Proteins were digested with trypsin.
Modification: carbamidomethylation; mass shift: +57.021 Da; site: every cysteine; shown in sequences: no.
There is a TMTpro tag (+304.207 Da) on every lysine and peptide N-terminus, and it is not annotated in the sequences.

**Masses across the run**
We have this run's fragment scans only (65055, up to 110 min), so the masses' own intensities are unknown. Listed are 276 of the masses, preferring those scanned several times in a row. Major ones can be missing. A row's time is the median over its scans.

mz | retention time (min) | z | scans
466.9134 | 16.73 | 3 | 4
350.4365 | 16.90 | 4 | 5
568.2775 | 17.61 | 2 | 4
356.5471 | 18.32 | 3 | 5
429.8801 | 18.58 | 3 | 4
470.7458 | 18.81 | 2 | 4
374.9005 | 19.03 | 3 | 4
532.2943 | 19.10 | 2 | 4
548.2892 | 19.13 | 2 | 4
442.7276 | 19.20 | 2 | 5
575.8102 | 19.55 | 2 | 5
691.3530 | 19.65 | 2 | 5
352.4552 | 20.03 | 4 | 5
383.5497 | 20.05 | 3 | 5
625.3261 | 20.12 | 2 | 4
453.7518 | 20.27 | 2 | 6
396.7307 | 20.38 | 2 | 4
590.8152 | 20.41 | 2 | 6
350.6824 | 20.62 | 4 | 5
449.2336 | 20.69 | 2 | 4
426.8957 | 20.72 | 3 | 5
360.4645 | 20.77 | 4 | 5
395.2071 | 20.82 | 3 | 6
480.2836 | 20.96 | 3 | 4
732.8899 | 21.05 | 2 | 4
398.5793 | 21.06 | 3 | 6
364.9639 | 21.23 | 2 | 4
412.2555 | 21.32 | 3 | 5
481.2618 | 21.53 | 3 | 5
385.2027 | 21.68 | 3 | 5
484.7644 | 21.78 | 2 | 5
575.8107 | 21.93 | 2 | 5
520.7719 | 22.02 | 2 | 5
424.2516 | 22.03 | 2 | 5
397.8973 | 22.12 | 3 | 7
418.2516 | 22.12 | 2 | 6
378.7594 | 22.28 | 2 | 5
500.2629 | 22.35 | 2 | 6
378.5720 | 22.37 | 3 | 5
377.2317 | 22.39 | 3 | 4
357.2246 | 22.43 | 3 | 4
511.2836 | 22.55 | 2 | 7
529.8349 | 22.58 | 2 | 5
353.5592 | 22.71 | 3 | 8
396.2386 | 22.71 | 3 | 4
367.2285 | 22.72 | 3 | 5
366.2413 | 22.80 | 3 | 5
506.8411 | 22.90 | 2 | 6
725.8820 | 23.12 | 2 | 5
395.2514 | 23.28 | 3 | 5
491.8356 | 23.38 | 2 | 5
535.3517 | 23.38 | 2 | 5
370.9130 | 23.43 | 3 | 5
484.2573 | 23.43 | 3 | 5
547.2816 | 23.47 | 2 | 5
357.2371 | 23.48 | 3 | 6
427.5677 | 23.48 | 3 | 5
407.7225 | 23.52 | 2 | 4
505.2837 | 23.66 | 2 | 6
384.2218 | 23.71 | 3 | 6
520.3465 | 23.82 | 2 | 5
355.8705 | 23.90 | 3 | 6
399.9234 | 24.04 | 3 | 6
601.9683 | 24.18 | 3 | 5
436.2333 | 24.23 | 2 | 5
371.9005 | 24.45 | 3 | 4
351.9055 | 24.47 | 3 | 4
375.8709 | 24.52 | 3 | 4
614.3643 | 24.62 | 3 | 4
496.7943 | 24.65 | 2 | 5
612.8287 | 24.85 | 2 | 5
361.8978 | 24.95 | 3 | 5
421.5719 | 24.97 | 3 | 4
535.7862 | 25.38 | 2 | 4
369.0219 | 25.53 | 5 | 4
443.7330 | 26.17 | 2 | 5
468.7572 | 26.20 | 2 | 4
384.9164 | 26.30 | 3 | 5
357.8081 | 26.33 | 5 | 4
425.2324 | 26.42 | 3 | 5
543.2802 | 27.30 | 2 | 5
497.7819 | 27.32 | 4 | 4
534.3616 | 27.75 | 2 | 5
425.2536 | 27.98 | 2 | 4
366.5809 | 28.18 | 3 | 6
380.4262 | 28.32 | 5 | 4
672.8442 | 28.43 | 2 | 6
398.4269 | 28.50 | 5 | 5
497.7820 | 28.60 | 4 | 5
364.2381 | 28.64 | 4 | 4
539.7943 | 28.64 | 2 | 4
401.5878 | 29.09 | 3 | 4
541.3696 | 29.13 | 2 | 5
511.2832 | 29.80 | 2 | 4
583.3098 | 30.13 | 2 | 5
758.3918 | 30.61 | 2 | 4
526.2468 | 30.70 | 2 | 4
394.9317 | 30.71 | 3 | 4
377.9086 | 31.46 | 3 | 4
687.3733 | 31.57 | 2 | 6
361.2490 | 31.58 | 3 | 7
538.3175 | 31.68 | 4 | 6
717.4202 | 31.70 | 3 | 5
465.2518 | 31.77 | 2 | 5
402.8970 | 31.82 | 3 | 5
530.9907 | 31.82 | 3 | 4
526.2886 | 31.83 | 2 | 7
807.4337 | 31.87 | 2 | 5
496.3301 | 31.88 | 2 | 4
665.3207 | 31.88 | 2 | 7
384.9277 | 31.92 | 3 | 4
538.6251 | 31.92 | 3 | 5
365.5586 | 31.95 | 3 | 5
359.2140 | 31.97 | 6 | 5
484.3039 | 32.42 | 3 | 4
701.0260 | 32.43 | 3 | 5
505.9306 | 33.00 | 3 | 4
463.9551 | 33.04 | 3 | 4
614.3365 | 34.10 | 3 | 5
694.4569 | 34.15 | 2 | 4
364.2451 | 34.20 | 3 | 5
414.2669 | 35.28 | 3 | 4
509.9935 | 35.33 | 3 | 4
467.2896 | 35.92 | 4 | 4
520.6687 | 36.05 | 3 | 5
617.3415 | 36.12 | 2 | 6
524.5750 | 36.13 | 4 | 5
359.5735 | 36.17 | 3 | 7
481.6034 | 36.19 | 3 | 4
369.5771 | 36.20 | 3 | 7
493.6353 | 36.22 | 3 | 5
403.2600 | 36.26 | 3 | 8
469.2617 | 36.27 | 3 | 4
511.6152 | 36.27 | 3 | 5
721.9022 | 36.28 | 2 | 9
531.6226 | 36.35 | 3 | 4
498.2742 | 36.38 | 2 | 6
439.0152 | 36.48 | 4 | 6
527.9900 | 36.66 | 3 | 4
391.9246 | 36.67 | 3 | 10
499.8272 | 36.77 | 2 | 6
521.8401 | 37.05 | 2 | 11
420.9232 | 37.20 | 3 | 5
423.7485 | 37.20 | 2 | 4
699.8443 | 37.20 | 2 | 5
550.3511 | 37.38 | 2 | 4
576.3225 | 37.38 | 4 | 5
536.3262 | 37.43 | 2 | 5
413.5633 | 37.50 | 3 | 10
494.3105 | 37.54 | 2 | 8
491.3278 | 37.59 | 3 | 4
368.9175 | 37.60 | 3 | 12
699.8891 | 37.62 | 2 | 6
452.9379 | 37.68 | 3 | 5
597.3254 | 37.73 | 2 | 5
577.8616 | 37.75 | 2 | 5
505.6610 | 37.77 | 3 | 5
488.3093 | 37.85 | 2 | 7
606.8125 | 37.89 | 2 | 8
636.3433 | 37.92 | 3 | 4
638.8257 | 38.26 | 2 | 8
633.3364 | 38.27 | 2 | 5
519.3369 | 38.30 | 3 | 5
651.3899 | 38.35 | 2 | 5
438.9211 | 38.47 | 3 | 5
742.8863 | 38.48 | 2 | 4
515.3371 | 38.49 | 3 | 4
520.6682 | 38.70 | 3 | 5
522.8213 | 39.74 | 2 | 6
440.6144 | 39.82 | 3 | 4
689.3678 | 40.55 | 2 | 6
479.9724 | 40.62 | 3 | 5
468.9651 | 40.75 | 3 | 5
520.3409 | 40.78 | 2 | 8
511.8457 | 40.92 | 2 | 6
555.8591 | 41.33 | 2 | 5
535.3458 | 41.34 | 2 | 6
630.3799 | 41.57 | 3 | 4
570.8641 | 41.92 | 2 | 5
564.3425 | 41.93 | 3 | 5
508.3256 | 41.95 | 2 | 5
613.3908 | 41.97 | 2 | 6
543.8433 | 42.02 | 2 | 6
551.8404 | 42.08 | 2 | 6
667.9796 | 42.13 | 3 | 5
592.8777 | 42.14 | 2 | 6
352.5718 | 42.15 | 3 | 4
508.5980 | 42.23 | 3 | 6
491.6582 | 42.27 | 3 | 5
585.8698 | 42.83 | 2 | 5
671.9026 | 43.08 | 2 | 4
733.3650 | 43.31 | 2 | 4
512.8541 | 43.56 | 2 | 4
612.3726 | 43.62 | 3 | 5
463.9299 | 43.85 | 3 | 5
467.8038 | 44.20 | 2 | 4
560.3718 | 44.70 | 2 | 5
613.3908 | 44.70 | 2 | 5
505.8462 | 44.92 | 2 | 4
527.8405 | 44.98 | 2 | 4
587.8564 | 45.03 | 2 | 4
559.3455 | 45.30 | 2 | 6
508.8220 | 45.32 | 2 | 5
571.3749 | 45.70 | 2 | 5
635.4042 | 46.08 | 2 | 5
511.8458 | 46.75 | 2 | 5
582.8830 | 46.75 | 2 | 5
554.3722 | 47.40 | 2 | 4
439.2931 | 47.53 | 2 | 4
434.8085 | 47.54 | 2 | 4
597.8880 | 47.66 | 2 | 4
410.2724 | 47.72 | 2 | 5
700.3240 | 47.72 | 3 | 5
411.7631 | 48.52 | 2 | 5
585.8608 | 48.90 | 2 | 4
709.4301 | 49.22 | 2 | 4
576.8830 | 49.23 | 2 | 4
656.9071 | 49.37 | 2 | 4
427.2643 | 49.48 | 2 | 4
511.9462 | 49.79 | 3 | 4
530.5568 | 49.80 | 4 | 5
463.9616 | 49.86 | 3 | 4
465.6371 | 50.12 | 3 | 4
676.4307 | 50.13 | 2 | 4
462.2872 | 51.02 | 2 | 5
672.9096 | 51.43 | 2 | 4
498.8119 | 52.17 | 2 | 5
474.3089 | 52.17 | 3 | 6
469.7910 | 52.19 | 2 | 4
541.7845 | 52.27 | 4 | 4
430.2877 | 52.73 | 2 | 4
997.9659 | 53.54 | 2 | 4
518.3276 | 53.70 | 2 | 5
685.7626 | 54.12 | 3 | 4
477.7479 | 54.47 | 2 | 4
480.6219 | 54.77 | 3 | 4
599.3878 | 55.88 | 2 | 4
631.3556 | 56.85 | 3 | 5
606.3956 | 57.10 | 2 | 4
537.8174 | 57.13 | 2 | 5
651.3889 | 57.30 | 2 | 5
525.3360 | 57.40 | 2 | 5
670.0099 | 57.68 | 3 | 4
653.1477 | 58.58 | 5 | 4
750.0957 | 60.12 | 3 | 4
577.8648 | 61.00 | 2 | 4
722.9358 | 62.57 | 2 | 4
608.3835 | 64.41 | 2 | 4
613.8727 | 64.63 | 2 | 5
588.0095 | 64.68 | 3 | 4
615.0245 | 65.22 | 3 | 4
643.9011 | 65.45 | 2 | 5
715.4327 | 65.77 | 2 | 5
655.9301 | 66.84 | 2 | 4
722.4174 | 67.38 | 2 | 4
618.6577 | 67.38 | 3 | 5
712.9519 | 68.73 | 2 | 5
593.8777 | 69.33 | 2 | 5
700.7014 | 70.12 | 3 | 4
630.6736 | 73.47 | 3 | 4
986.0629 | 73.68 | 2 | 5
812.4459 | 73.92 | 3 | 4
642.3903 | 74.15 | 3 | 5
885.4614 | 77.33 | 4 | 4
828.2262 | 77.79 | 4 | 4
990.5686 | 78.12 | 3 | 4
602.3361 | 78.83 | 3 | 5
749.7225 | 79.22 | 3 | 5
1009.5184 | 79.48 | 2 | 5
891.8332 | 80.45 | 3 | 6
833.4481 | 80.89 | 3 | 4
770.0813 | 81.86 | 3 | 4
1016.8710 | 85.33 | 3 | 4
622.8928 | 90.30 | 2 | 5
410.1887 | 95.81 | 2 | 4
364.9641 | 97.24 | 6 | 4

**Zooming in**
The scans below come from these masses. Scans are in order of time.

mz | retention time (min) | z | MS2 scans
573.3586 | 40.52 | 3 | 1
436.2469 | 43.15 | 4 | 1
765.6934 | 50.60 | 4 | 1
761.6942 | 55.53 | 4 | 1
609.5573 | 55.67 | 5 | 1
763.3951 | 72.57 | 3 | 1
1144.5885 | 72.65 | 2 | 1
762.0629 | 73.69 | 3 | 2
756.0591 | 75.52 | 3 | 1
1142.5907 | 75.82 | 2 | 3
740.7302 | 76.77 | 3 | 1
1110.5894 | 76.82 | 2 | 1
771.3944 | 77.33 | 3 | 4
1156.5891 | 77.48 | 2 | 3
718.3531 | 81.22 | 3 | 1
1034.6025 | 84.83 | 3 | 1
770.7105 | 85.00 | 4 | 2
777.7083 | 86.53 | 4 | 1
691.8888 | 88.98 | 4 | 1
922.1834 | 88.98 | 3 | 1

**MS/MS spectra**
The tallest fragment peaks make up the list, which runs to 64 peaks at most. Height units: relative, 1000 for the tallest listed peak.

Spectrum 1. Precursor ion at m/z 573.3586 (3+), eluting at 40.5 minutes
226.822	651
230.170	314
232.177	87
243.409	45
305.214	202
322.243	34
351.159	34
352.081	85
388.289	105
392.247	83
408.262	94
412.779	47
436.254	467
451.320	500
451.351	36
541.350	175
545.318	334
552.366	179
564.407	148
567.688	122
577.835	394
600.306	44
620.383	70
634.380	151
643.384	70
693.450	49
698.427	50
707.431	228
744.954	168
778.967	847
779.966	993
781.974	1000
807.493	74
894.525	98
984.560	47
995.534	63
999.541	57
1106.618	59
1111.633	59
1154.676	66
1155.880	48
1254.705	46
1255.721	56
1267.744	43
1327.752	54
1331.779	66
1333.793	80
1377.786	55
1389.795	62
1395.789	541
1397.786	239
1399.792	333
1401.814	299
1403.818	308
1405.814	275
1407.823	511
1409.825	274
Peak labels:
mz,ion
451.320,y1 +K
564.407,y2 +I
693.450,y3 +E
807.493,y4 +N
894.525,y5 +S
392.247,b1 +S
412.779,b2^2+ +K
1154.676,b5 +SNE
577.835,b5^2+
1267.744,b6 +I
634.380,b6^2+
567.688,parent-NH3^3+
305.214,tag ion
Putative peptide: SKSNEIK
Posterior probability: 99%

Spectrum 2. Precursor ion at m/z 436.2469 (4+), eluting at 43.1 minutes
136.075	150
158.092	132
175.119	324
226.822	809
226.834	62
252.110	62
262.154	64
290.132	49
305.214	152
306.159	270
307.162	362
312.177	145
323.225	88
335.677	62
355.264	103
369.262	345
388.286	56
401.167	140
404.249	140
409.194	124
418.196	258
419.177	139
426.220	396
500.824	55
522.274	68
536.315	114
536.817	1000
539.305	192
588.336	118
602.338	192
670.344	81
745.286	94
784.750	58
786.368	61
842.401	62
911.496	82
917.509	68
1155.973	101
Peak labels:
mz,ion
175.119,y1 +R
312.177,y2 +H
426.220,y3 +N
539.305,y4 +I
670.344,y5 +M
335.677,y5^2+
842.401,y7 +GD
369.262,b1^2+ +K
536.817,b4^2+ +YGD
602.338,b5^2+ +M
158.092,y1-NH3
409.194,y3-NH3
522.274,y4-NH3
252.110,internal-NH
136.075,imm Y
305.214,tag ion
Putative peptide: KYGDMINHR
Posterior probability: 99%

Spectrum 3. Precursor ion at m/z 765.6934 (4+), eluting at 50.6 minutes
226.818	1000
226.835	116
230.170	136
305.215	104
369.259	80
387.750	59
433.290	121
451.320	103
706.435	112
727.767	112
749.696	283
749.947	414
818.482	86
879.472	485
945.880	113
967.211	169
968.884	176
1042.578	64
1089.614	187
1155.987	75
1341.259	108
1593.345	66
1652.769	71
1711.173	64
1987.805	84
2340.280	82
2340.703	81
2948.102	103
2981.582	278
Peak labels:
mz,ion
451.320,y1 +K
879.472,y5
1089.614,y7 +PL
818.482,y9^2+ +NK
369.259,b1^2+ +K
433.290,b2^2+ +Q
727.767,b11^3+
749.696,parent-CH4SO^4+
305.215,tag ion
749.947,parent-CH4SO^4+ iso1
Putative peptide: KQPM(+15.99)TVDNKPLPDESK
Posterior probability: 90%

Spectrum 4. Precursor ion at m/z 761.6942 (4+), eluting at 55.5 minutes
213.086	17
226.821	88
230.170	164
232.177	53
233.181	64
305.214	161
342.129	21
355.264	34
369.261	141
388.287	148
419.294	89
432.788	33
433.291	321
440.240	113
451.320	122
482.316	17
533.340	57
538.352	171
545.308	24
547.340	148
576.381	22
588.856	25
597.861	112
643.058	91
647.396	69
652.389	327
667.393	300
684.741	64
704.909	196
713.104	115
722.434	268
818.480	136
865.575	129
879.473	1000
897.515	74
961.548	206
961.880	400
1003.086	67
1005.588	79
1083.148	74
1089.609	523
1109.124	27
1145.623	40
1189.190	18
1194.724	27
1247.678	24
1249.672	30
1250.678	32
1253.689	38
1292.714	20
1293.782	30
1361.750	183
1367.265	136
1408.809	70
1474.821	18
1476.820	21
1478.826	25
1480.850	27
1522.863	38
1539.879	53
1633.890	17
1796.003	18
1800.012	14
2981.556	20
Compared with scan 3, this peptide measures about 16.00 Da lighter. Shared peaks include scan 3's b1^2+, b2^2+, y1, y5, y7 and y9^2+. Shifted by that mass, divided by the ion's charge: scan 3's b11^3+ to 722.434.
Peak labels:
mz,ion
451.320,y1 +K
538.352,y2 +S
667.393,y3 +E
879.473,y5 +PD
440.240,y5^2+
1089.609,y7 +PL
545.308,y7^2+
818.480,y9^2+ +NK
369.261,b1^2+ +K
865.575,b2 +Q
433.291,b2^2+
547.340,b4^2+ +PM
1194.724,b5 +T
597.861,b5^2+
1293.782,b6 +V
647.396,b6^2+
1408.809,b7 +D
704.909,b7^2+
1522.863,b8 +N
652.389,b9^3+ +K
684.741,b10^3+ +P
1083.148,b11^2+ +L
722.434,b11^3+
1189.190,b13^2+ +PD
1145.623,y15-NH3^2+
588.856,b5-H2O^2+
213.086,internal-PD
342.129,internal-PDE
305.214,tag ion
Putative peptide: KQPMTVDNKPLPDESK
Posterior probability: 99%

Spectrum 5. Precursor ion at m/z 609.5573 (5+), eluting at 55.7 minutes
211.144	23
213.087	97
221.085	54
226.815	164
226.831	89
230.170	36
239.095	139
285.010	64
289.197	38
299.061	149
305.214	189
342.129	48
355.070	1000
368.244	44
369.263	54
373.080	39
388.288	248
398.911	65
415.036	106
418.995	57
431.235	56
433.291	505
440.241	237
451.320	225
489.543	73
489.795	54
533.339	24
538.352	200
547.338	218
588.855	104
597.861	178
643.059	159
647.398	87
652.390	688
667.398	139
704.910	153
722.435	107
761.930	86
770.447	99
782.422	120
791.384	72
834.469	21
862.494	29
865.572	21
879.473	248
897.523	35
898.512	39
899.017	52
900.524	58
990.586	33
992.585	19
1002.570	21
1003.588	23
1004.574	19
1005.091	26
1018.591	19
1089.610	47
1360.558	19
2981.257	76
The same neutral mass as scan 4, at another charge and at about the same time. Shared peaks include that scan's b9^3+, b11^3+, y1, y2, y3, y5, y5^2+ and y7.
Peak labels:
mz,ion
451.320,y1 +K
538.352,y2 +S
667.398,y3 +E
782.422,y4 +D
879.473,y5 +P
440.241,y5^2+
1089.610,y7 +PL
369.263,b1^2+ +K
865.572,b2 +Q
433.291,b2^2+
547.338,b4^2+ +PM
597.861,b5^2+ +T
647.398,b6^2+ +V
704.910,b7^2+ +D
761.930,b8^2+ +N
652.390,b9^3+ +K
722.435,b11^3+ +PL
431.235,y5-H2O^2+
588.855,b5-H2O^2+
211.144,internal-PL
213.087,internal-PD
342.129,internal-PDE
305.214,tag ion
Putative peptide: KQPMTVDNKPLPDESK
Posterior probability: 99%

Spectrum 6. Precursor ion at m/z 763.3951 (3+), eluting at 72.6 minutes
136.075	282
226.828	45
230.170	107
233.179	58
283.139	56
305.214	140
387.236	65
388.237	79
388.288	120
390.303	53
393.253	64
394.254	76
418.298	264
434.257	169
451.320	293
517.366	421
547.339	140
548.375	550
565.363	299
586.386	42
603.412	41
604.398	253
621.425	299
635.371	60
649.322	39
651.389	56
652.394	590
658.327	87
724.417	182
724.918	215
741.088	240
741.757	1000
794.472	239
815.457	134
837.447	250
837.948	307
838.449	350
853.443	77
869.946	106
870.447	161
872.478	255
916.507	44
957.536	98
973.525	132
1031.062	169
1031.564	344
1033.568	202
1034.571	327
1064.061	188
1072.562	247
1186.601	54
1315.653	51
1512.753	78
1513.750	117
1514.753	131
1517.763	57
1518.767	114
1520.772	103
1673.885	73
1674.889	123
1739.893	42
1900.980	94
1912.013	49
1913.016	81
Peak labels:
mz,ion
451.320,y1 +K
565.363,y2 +N
652.394,y3 +S
815.457,y4 +Y
872.478,y5 +G
973.525,y6 +T
418.298,b1 +L
517.366,b2 +V
604.398,b3 +S
794.472,b4 +W(+3.99)
957.536,b5 +Y
1072.562,b6 +D
1186.601,b7 +N
1315.653,b8 +E
635.371,y3-NH3
586.386,b3-H2O
390.303,a1
136.075,imm Y
305.214,tag ion
Putative peptide: LVSW(+3.99)YDNETGYSNK
Posterior probability: 90%

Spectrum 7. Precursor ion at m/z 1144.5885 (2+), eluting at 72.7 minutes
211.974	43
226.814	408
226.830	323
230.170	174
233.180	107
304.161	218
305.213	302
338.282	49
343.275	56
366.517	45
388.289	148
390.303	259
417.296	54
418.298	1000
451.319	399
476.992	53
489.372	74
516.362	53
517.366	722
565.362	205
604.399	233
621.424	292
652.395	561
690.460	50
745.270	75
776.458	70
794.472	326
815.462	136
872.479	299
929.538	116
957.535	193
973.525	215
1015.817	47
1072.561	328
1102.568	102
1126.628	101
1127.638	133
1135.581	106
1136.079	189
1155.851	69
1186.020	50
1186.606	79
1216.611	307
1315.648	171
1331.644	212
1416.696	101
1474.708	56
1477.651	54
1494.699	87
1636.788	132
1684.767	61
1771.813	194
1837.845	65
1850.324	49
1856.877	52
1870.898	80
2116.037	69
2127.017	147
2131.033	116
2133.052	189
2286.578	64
Same neutral mass as scan 6, in a different charge state and at about the same time. The peaks in common include scan 6's b7, b8, y1, y2, y3, y4, y5 and y6.
Peak labels:
mz,ion
451.319,y1 +K
565.362,y2 +N
652.395,y3 +S
815.462,y4 +Y
872.479,y5 +G
973.525,y6 +T
1102.568,y7 +E
1216.611,y8 +N
1331.644,y9 +D
1494.699,y10 +Y
1684.767,y11 +W(+3.99)
1771.813,y12 +S
418.298,b1 +L
517.366,b2 +V
604.399,b3 +S
794.472,b4 +W(+3.99)
957.535,b5 +Y
1072.561,b6 +D
1186.606,b7 +N
1315.648,b8 +E
1416.696,b9 +T
1636.788,b11 +GY
1837.845,b13 +SN
776.458,b4-H2O
390.303,a1
489.372,a2
929.538,a5
1135.581,parent-H2O^2+
1136.079,parent-NH3^2+
305.213,tag ion
Putative peptide: LVSW(+3.99)YDNETGYSNK
Posterior probability: 90%

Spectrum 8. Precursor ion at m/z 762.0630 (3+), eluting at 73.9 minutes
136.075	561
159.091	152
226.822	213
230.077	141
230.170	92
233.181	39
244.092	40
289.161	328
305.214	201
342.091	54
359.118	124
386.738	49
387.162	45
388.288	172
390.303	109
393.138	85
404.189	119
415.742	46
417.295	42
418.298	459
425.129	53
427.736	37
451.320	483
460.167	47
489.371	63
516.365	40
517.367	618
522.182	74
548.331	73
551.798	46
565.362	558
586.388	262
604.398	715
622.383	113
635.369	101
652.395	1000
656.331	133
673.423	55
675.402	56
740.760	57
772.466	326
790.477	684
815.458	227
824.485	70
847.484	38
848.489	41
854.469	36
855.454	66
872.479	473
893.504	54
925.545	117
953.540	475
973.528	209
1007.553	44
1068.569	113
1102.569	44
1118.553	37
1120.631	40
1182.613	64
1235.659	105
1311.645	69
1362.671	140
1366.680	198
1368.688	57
Compared with scan 7, this peptide measures about 4.00 Da lighter. Shared peaks include scan 7's b3, y1, y2, y3, y4, y5, y6 and y7. Moved by the same mass: that scan's b4 to 790.477, b5 to 953.540, b6 to 1068.569, b7 to 1182.613, b8 to 1311.645.
Peak labels:
mz,ion
451.320,y1 +K
565.362,y2 +N
652.395,y3 +S
815.458,y4 +Y
872.479,y5 +G
973.528,y6 +T
1102.569,y7 +E
418.298,b1 +L
517.367,b2 +V
604.398,b3 +S
790.477,b4 +W
953.540,b5 +Y
1068.569,b6 +D
1182.613,b7 +N
1311.645,b8 +E
548.331,y2-NH3
635.369,y3-NH3
854.469,y5-H2O
855.454,y5-NH3
427.736,y5-H2O^2+
586.388,b3-H2O
772.466,b4-H2O
390.303,a1
489.371,a2
925.545,a5
230.077,internal-DN
244.092,internal-NE
359.118,internal-DNE
393.138,internal-YDN
460.167,internal-DNET
522.182,internal-YDNE
136.075,imm Y
159.091,imm W
305.214,tag ion
Putative peptide: LVSWYDNETGYSNK
Posterior probability: 99%

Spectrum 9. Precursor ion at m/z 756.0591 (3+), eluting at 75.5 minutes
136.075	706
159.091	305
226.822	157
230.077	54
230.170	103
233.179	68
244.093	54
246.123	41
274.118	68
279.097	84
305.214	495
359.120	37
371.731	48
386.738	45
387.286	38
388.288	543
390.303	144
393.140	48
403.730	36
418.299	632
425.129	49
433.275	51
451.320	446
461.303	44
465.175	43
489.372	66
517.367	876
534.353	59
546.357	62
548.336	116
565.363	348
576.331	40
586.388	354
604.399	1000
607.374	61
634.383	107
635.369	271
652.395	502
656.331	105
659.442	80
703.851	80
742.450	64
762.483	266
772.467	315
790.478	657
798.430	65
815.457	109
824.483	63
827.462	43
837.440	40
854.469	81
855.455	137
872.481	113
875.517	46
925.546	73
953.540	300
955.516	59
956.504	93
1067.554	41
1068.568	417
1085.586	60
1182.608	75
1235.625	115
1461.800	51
Relative to scan 8, the neutral mass is about 18.01 Da lighter. Shared peaks include scan 8's b5, b6, b7, y1, y2, y3, y4 and y5. Moved by the same mass: that scan's y6 to 955.516.
Peak labels:
mz,ion
451.320,y1 +K
565.363,y2 +N
652.395,y3 +S
815.457,y4 +Y
872.481,y5 +G
955.516,y6 +T(-18.01)
418.299,b1 +L
517.367,b2 +V
604.399,b3 +S
790.478,b4 +W
953.540,b5 +Y
1068.568,b6 +D
1182.608,b7 +N
548.336,y2-NH3
634.383,y3-H2O
635.369,y3-NH3
798.430,y4-NH3
854.469,y5-H2O
855.455,y5-NH3
586.388,b3-H2O
772.467,b4-H2O
390.303,a1
489.372,a2
762.483,a4
925.546,a5
230.077,internal-DN
244.093,internal-NE
246.123,internal-SW-CO
274.118,internal-SW
279.097,internal-YD
359.120,internal-DNE
393.140,internal-YDN
465.175,internal-WYD
136.075,imm Y
159.091,imm W
305.214,tag ion
Putative peptide: LVSWYDNET(-18.01)GYSNK
Posterior probability: 85%

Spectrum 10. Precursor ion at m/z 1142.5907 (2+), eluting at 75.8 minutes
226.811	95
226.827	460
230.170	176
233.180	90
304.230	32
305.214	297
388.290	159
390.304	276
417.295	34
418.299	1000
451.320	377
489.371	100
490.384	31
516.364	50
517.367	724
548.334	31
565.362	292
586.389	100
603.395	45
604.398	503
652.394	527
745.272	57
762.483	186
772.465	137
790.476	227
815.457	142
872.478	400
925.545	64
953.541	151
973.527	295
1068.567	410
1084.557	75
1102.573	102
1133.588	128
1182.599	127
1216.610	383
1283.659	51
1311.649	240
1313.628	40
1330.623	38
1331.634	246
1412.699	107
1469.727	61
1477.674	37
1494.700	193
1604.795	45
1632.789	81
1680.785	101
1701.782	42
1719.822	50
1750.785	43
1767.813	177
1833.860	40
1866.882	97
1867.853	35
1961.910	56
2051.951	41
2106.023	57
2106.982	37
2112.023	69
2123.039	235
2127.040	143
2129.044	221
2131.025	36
The same neutral mass as scan 8, at another charge, but 2 min later. Recurring here: scan 8's b8, y1, y2, y3, y4, y5, y6 and y7.
Peak labels:
mz,ion
451.320,y1 +K
565.362,y2 +N
652.394,y3 +S
815.457,y4 +Y
872.478,y5 +G
973.527,y6 +T
1102.573,y7 +E
1216.610,y8 +N
1331.634,y9 +D
1494.700,y10 +Y
1680.785,y11 +W
1767.813,y12 +S
1866.882,y13 +V
418.299,b1 +L
517.367,b2 +V
604.398,b3 +S
790.476,b4 +W
953.541,b5 +Y
1068.567,b6 +D
1311.649,b8 +NE
1412.699,b9 +T
1469.727,b10 +G
1632.789,b11 +Y
1719.822,b12 +S
1833.860,b13 +N
548.334,y2-NH3
1084.557,y7-H2O
1313.628,y9-H2O
1477.674,y10-NH3
1750.785,y12-NH3
586.389,b3-H2O
772.465,b4-H2O
390.304,a1
489.371,a2
762.483,a4
925.545,a5
1283.659,a8
1604.795,a11
1133.588,parent-H2O^2+
305.214,tag ion
Putative peptide: LVSWYDNETGYSNK
Posterior probability: 99%

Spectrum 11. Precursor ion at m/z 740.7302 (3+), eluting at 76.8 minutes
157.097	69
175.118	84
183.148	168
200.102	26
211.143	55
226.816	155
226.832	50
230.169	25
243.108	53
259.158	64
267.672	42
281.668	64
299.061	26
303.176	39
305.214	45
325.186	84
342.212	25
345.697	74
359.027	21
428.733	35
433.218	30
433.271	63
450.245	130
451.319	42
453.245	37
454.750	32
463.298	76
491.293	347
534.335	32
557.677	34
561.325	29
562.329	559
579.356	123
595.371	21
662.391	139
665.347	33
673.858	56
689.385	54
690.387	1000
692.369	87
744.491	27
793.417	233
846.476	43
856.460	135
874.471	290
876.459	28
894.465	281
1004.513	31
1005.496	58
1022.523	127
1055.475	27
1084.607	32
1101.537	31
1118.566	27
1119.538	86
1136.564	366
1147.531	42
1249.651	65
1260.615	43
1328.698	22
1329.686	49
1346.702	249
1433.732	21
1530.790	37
Peak labels:
mz,ion
175.118,y1 +R
303.176,y2 +Q
450.245,y3 +F
692.369,y5 +EI
793.417,y6 +T
894.465,y7 +T
1022.523,y8 +Q
1136.564,y9 +N
1249.651,y10 +I
1346.702,y11 +P
673.858,y11^2+
1433.732,y12 +S
1530.790,y13 +P
491.293,b1 +W
562.329,b2 +A
690.387,b3 +Q
874.471,b5 +PS
1084.607,b7 +PI
433.218,y3-NH3
876.459,y7-H2O
1004.513,y8-H2O
1005.496,y8-NH3
1119.538,y9-NH3
1328.698,y11-H2O
1329.686,y11-NH3
665.347,y11-NH3^2+
856.460,b5-H2O
463.298,a1
534.335,a2
662.391,a3
846.476,a5
183.148,internal-PI-CO
200.102,internal-AQ
211.143,internal-PI
243.108,internal-NQ
325.186,internal-PIN
453.245,internal-PINQ
305.214,tag ion
Putative peptide: WAQPSPINQTTEIFQR
Posterior probability: 99%

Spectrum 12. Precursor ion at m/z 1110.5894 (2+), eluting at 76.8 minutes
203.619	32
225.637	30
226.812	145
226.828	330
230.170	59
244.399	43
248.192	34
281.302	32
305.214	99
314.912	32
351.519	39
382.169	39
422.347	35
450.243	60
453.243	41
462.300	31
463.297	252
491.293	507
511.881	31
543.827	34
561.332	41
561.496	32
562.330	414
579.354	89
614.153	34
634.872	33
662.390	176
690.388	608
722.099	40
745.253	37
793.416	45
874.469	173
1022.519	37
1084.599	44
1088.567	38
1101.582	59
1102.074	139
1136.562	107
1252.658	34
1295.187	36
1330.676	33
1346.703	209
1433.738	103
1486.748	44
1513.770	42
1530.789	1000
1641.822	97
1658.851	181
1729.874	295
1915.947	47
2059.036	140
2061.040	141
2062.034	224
Same neutral mass as scan 11, at another charge and at about the same time. Shared peaks include that scan's b7, y3, y6, y8, y9, y11, y12 and y13.
Peak labels:
mz,ion
450.243,y3 +FQR
793.416,y6 +TEI
1022.519,y8 +QT
1136.562,y9 +N
1346.703,y11 +PI
1433.738,y12 +S
1530.789,y13 +P
1658.851,y14 +Q
1729.874,y15 +A
491.293,b1 +W
562.330,b2 +A
690.388,b3 +Q
874.469,b5 +PS
1084.599,b7 +PI
1513.770,y13-NH3
1641.822,y14-NH3
463.297,a1
662.390,a3
1101.582,parent-H2O^2+
1102.074,parent-NH3^2+
453.243,internal-PINQ
305.214,tag ion
Putative peptide: WAQPSPINQTTEIFQR
Posterior probability: 99%

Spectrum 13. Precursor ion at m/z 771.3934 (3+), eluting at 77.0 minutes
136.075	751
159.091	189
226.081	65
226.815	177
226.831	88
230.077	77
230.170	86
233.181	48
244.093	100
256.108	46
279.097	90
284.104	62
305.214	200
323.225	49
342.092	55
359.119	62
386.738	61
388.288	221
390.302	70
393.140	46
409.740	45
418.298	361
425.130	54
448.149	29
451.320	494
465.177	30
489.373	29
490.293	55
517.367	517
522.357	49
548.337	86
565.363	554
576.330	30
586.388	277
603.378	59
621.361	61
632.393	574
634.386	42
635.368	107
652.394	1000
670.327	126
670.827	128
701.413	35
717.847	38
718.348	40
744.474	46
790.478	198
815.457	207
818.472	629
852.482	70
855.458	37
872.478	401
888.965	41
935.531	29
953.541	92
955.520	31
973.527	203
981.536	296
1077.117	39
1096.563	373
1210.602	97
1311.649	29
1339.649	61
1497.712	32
Compared with scan 8, the neutral mass is about 27.99 Da heavier. Shared peaks include scan 8's b1, b2, y1, y2, y3, y4, y5 and y6. Moved by the same mass: scan 8's b3 to 632.393, b4 to 818.472, b5 to 981.536, b6 to 1096.563, b7 to 1210.602.
Peak labels:
mz,ion
451.320,y1 +K
565.363,y2 +N
652.394,y3 +S
815.457,y4 +Y
872.478,y5 +G
973.527,y6 +T
418.298,b1 +L
517.367,b2 +V
632.393,b3 +S(+27.99)
818.472,b4 +W
981.536,b5 +Y
1096.563,b6 +D
1210.602,b7 +N
1339.649,b8 +E
1497.712,b10 +TG
548.337,y2-NH3
634.386,y3-H2O
635.368,y3-NH3
855.458,y5-NH3
955.520,y6-H2O
390.302,a1
489.373,a2
790.478,a4
953.541,a5
1311.649,a8
226.081,internal-NE-H2O
230.077,internal-DN
244.093,internal-NE
279.097,internal-YD
359.119,internal-DNE
393.140,internal-YDN
465.177,internal-S(+27.99)WY
136.075,imm Y
159.091,imm W
305.214,tag ion
Putative peptide: LVS(+27.99)WYDNETGYSNK
Posterior probability: 90%

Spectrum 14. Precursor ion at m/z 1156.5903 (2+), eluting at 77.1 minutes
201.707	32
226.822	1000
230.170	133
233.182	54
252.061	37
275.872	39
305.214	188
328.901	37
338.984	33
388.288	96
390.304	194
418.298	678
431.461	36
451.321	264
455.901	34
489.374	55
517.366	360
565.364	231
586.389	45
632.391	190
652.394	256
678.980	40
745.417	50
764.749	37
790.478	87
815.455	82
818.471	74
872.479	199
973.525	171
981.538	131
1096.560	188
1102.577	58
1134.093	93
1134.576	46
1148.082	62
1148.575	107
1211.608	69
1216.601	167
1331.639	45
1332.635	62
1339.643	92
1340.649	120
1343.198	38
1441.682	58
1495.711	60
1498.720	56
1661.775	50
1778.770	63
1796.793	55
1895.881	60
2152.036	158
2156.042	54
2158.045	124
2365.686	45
The same neutral mass as scan 13, in a different charge state and at about the same time. Recurring here: that scan's b6, b8, y1, y2, y3, y4, y5 and y6.
Peak labels:
mz,ion
451.321,y1 +K
565.364,y2 +N
652.394,y3 +S
815.455,y4 +Y
872.479,y5 +G
973.525,y6 +T
1102.577,y7 +E
1216.601,y8 +N
1331.639,y9 +D
418.298,b1 +L
517.366,b2 +V
632.391,b3 +S(+27.99)
818.471,b4 +W
981.538,b5 +Y
1096.560,b6 +D
1339.643,b8 +NE
1778.770,y12-NH3
390.304,a1
489.374,a2
790.478,a4
1148.082,parent-NH3^2+
305.214,tag ion
1148.575,parent-NH3^2+ iso1
1332.635,y9 iso1
1340.649,b8 iso1
Putative peptide: LVS(+27.99)WYDNETGYSNK
Posterior probability: 90%

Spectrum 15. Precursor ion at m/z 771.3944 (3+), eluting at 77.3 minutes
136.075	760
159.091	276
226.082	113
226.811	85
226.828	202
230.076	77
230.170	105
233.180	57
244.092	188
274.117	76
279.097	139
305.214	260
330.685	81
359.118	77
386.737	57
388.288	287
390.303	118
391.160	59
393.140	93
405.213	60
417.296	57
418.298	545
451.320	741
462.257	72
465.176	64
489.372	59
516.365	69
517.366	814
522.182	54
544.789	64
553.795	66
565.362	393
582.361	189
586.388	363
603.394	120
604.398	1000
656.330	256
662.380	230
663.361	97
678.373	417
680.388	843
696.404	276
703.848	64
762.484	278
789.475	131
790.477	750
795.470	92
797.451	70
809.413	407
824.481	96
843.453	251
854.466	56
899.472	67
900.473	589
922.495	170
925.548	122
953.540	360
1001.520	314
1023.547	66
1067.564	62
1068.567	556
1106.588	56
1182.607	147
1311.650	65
The same precursor as scan 13 and at about the same time. A modification may sit on another residue here, which would move the fragments between the two sites. Recurring here: that scan's b1, b2, y1 and y2.
Peak labels:
mz,ion
451.320,y1 +K
565.362,y2 +N
680.388,y3 +S(+27.99)
843.453,y4 +Y
900.473,y5 +G
1001.520,y6 +T
418.298,b1 +L
517.366,b2 +V
604.398,b3 +S
790.477,b4 +W
953.540,b5 +Y
1068.567,b6 +D
1182.607,b7 +N
1311.650,b8 +E
662.380,y3-H2O
663.361,y3-NH3
586.388,b3-H2O
390.303,a1
489.372,a2
762.484,a4
925.548,a5
226.082,internal-NE-H2O
230.076,internal-DN
244.092,internal-NE
274.117,internal-SW
279.097,internal-YD
359.118,internal-DNE
393.140,internal-YDN
465.176,internal-WYD
522.182,internal-YDNE
136.075,imm Y
159.091,imm W
305.214,tag ion
Putative peptide: LVSWYDNETGYS(+27.99)NK
Posterior probability: 90%

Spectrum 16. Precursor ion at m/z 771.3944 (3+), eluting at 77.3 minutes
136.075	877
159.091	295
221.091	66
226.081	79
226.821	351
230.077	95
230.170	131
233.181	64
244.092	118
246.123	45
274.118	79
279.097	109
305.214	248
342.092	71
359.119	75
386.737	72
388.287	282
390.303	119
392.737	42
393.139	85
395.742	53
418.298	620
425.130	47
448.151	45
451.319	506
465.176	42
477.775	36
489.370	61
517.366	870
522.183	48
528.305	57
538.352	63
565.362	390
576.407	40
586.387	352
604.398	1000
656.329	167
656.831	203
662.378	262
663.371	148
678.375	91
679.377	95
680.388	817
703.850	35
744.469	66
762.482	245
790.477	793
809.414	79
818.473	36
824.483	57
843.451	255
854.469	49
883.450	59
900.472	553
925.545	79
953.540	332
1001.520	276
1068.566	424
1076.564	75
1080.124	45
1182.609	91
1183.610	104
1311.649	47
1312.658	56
The same precursor as scan 15 and at about the same time. The peaks in common include scan 15's b7, b8, y1, y2, y3, y4, y5 and y6.
Peak labels:
mz,ion
451.319,y1 +K
565.362,y2 +N
680.388,y3 +S(+27.99)
843.451,y4 +Y
900.472,y5 +G
1001.520,y6 +T
418.298,b1 +L
517.366,b2 +V
604.398,b3 +S
790.477,b4 +W
953.540,b5 +Y
1068.566,b6 +D
1182.609,b7 +N
1311.649,b8 +E
662.378,y3-H2O
883.450,y5-NH3
586.387,b3-H2O
390.303,a1
489.370,a2
576.407,a3
762.482,a4
925.545,a5
221.091,internal-GY
226.081,internal-NE-H2O
230.077,internal-DN
244.092,internal-NE
246.123,internal-SW-CO
274.118,internal-SW
279.097,internal-YD
359.119,internal-DNE
393.139,internal-YDN
465.176,internal-WYD
522.183,internal-YDNE
136.075,imm Y
159.091,imm W
305.214,tag ion
1183.610,b7 iso1
1312.658,b8 iso1
Putative peptide: LVSWYDNETGYS(+27.99)NK
Posterior probability: 90%

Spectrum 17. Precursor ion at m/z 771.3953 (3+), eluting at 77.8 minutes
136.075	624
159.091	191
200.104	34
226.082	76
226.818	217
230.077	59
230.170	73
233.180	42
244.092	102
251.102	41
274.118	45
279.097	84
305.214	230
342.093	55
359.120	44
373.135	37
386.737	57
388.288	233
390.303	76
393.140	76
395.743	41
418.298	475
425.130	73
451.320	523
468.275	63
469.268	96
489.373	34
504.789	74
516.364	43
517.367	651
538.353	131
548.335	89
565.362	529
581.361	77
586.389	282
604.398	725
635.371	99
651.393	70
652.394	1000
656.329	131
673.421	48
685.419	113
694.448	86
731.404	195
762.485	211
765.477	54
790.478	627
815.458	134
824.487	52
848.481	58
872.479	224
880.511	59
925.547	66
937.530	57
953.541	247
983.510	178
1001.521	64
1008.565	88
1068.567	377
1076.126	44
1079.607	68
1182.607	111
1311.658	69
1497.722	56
The same neutral mass as scan 14, in a different charge state. A modification may sit on another residue here, which would move the fragments between the two sites. Shared peaks include that scan's b1, b2, y1, y2, y3, y4 and y5.
Peak labels:
mz,ion
451.320,y1 +K
565.362,y2 +N
652.394,y3 +S
815.458,y4 +Y
872.479,y5 +G
1001.521,y6 +T(+27.99)
418.298,b1 +L
517.367,b2 +V
604.398,b3 +S
790.478,b4 +W
953.541,b5 +Y
1068.567,b6 +D
1182.607,b7 +N
1311.658,b8 +E
1497.722,b10 +T(+27.99)G
548.335,y2-NH3
635.371,y3-NH3
983.510,y6-H2O
586.389,b3-H2O
390.303,a1
489.373,a2
762.485,a4
925.547,a5
226.082,internal-NE-H2O
230.077,internal-DN
244.092,internal-NE
251.102,internal-YS
274.118,internal-SW
279.097,internal-YD
359.120,internal-DNE
373.135,internal-NET(+27.99)
393.140,internal-YDN
136.075,imm Y
159.091,imm W
305.214,tag ion
Putative peptide: LVSWYDNET(+27.99)GYSNK
Posterior probability: 90%

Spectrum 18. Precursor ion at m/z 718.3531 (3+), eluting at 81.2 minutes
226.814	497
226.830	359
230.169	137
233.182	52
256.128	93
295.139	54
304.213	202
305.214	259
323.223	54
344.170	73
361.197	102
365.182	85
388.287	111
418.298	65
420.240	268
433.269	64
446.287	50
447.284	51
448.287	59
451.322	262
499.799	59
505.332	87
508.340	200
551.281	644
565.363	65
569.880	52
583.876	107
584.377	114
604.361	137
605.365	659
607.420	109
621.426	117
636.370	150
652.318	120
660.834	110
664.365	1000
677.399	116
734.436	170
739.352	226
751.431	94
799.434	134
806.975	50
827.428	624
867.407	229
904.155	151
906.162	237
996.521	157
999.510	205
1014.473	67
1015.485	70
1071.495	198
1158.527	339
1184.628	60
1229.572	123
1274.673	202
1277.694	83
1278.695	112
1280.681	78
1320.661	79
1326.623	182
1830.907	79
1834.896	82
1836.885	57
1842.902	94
Peak labels:
mz,ion
361.197,y2 +WR
652.318,y4 +YQ
739.352,y5 +S
867.407,y6 +Q
1014.473,y7 +F
1071.495,y8 +G
1158.527,y9 +S
1229.572,y10 +A
1326.623,y11 +P
420.240,b1 +D
551.281,b2 +M
664.365,b3 +L
827.428,b4 +Y
344.170,y2-NH3
636.370,a3
799.434,a4
256.128,internal-PAS
305.214,tag ion
1015.485,y7 iso1
Putative peptide: DMLYPASGFQSYQWR
Posterior probability: 99%

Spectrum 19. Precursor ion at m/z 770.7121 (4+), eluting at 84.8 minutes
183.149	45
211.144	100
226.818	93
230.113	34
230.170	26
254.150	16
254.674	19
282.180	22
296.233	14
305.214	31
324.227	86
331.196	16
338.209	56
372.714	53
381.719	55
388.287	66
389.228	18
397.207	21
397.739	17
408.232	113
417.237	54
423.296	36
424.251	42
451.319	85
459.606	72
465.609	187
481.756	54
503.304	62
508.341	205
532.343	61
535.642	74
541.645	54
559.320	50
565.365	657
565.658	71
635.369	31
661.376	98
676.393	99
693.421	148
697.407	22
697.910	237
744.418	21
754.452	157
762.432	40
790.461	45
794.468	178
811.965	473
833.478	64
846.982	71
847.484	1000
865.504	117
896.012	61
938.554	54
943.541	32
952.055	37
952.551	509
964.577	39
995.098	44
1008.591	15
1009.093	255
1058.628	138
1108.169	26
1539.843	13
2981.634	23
Peak labels:
mz,ion
451.319,y1 +K
508.341,y2 +G
254.674,y2^2+
565.365,y3 +G
693.421,y4 +Q
794.468,y5 +T
397.739,y5^2+
865.504,y6 +A
964.577,y7 +V
532.343,b3 +GAV
762.432,b5 +ET
697.910,b8^2+ +AEK
754.452,b9^2+ +L
811.965,b10^2+ +D
847.484,b11^2+ +A
896.012,b12^2+ +P
952.551,b13^2+ +L
1009.093,b14^2+ +I
1058.628,b15^2+ +V
1108.169,b16^2+ +V
676.393,y4-NH3
389.228,y5-NH3^2+
424.251,y6-H2O^2+
744.418,b5-H2O
943.541,b13-H2O^2+
183.149,internal-PL-CO
211.144,internal-PL
230.113,internal-TQ
282.180,internal-APL
324.227,internal-PLI
397.207,internal-LDAP
423.296,internal-PLIV
790.461,internal-EKLD
305.214,tag ion
Putative peptide: GAVETAEKLDAPLIVVATQGGK
Posterior probability: 99%

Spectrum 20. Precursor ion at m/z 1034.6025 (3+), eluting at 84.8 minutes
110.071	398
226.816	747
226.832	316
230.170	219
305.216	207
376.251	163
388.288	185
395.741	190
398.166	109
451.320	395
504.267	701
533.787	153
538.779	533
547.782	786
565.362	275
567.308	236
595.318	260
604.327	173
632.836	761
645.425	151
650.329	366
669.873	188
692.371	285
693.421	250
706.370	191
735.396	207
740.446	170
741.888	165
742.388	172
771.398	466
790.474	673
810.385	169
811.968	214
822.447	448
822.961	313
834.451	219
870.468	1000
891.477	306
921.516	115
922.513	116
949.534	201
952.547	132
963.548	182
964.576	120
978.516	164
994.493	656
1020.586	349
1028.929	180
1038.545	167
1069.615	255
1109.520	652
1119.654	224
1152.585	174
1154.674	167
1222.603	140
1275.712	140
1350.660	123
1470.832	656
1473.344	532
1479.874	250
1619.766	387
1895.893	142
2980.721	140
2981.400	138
Peak labels: no ion series assigned
Putative peptide: none found

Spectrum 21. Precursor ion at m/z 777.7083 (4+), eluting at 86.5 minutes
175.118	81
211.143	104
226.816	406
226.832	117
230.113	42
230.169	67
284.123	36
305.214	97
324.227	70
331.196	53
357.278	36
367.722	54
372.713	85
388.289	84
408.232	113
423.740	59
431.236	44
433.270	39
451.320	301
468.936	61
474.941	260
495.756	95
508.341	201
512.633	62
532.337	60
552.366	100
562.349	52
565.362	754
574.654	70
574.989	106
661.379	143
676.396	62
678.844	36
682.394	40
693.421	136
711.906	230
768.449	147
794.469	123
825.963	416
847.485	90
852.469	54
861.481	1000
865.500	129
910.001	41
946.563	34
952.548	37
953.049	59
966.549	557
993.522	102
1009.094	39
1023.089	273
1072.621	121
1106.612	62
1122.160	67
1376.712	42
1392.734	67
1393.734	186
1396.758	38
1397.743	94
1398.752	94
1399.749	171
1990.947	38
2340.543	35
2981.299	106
Relative to scan 19, this peptide measures about 27.98 Da heavier. The peaks in common include that scan's b3, y1, y2, y3, y4, y5 and y6. Moved by the same mass, divided by the ion's charge: scan 19's b8^2+ to 711.906, b9^2+ to 768.449, b10^2+ to 825.963, b11^2+ to 861.481, b12^2+ to 910.001.
Peak labels:
mz,ion
451.320,y1 +K
508.341,y2 +G
565.362,y3 +G
693.421,y4 +Q
794.469,y5 +T
865.500,y6 +A
433.270,b2 +GA
532.337,b3 +V
661.379,b4 +E
711.906,b8^2+
768.449,b9^2+ +L
825.963,b10^2+ +D
861.481,b11^2+ +A
910.001,b12^2+ +P
966.549,b13^2+ +L
1023.089,b14^2+ +I
1072.621,b15^2+ +V
1122.160,b16^2+ +V
676.396,y4-NH3
946.563,y7-H2O
852.469,b11-H2O^2+
211.143,internal-PL
230.113,internal-TQ
284.123,internal-DAP
324.227,internal-PLI
562.349,internal-EK
305.214,tag ion
Putative peptide: GAVET(+27.99)AEKLDAPLIVVATQGGK
Posterior probability: 85%

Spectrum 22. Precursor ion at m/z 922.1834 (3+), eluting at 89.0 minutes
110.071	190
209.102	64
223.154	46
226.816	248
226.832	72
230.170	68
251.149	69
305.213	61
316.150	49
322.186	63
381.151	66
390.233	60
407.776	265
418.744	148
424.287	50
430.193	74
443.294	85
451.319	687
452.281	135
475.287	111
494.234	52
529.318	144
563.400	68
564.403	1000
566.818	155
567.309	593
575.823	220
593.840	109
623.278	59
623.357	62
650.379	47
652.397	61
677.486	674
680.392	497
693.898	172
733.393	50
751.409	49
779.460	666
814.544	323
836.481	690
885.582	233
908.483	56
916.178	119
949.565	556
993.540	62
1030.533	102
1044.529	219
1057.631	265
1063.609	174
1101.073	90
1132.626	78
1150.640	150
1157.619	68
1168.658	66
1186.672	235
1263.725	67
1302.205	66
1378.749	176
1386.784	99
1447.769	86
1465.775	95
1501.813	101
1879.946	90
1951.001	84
Peak labels:
mz,ion
451.319,y1 +K
564.403,y2 +L
677.486,y3 +L
814.544,y4 +H
407.776,y4^2+
885.582,y5 +A
443.294,y5^2+
1057.631,y7 +GD
529.318,y7^2+
1186.672,y8 +E
593.840,y8^2+
650.379,y9^2+ +I
1386.784,y10 +S
693.898,y10^2+
1501.813,y11 +D
751.409,y11^2+
908.483,y14^2+ +NSL
993.540,y16^2+ +GI
452.281,b1 +F
567.309,b2 +D
680.392,b3 +I
779.460,b4 +V
836.481,b5 +G
949.565,b6 +I
1063.609,b7 +N
1150.640,b8 +S
1263.725,b9 +L
1378.749,b10 +D
1465.775,b11 +S
1879.946,b15
1951.001,b16 +A
1044.529,b17^2+ +H
1101.073,b18^2+ +L
1157.619,b19^2+ +L
1168.658,y8-H2O
1132.626,b8-H2O
1447.769,b11-H2O
424.287,a1
652.397,a3
916.178,parent-H2O^3+
209.102,internal-AH
223.154,internal-HL-CO
251.149,internal-HL
316.150,internal-SLD
322.186,internal-AHL
381.151,internal-GDAH
430.193,internal-NSLD
110.071,imm H
305.213,tag ion
Putative peptide: FDIVGINSLDSIEGDAHLLK
Posterior probability: 99%

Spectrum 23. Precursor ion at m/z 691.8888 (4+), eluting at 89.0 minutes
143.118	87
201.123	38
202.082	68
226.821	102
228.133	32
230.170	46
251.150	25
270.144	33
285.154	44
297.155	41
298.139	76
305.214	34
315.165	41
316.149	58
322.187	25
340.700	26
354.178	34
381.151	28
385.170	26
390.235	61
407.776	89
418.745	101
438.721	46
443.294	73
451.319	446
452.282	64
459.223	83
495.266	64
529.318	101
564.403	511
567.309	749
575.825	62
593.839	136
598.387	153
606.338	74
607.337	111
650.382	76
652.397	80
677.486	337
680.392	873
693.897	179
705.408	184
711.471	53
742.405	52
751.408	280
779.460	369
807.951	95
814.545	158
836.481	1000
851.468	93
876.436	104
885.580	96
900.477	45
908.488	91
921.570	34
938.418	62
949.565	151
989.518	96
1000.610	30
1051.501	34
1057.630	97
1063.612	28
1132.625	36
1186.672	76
Same neutral mass as scan 22, in a different charge state and at about the same time. Shared peaks include that scan's y7, y7^2+, y8, y8^2+, y9^2+, y10^2+, y11^2+ and y14^2+.
Peak labels:
mz,ion
451.319,y1 +K
564.403,y2 +L
677.486,y3 +L
814.545,y4 +H
407.776,y4^2+
885.580,y5 +A
443.294,y5^2+
1000.610,y6 +D
1057.630,y7 +G
529.318,y7^2+
1186.672,y8 +E
593.839,y8^2+
650.382,y9^2+ +I
693.897,y10^2+ +S
751.408,y11^2+ +D
807.951,y12^2+ +L
851.468,y13^2+ +S
908.488,y14^2+ +N
452.282,b1 +F
567.309,b2 +D
680.392,b3 +I
779.460,b4 +V
836.481,b5 +G
949.565,b6 +I
1063.612,b7 +N
742.405,y11-H2O^2+
1132.625,b8-H2O
652.397,a3
921.570,a6
201.123,internal-SL
202.082,internal-NS
228.133,internal-IN
251.150,internal-HL
285.154,internal-GIN
297.155,internal-INS-H2O
298.139,internal-SLD-H2O
315.165,internal-INS
316.149,internal-SLD
322.187,internal-AHL
381.151,internal-GDAH
305.214,tag ion
Putative peptide: FDIVGINSLDSIEGDAHLLK
Posterior probability: 99%

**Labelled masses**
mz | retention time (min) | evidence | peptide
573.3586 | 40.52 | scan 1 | SKSNEIK
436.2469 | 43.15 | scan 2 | KYGDMINHR
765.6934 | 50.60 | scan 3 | KQPM(+15.99)TVDNKPLPDESK
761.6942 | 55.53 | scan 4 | KQPMTVDNKPLPDESK
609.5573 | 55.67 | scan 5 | KQPMTVDNKPLPDESK
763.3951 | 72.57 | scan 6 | LVSW(+3.99)YDNETGYSNK
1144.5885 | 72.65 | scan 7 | LVSW(+3.99)YDNETGYSNK
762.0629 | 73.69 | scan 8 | LVSWYDNETGYSNK
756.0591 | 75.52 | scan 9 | LVSWYDNET(-18.01)GYSNK
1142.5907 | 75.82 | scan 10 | LVSWYDNETGYSNK
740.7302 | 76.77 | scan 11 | WAQPSPINQTTEIFQR
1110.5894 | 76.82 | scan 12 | WAQPSPINQTTEIFQR
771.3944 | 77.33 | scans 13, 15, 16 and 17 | LVSWYDNET(+27.99)GYSNK
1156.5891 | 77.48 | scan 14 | LVS(+27.99)WYDNETGYSNK
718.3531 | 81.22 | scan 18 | DMLYPASGFQSYQWR
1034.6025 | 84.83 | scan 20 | no label
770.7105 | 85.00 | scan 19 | GAVETAEKLDAPLIVVATQGGK
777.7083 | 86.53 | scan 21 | GAVET(+27.99)AEKLDAPLIVVATQGGK
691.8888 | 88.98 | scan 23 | FDIVGINSLDSIEGDAHLLK
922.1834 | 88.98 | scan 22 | FDIVGINSLDSIEGDAHLLK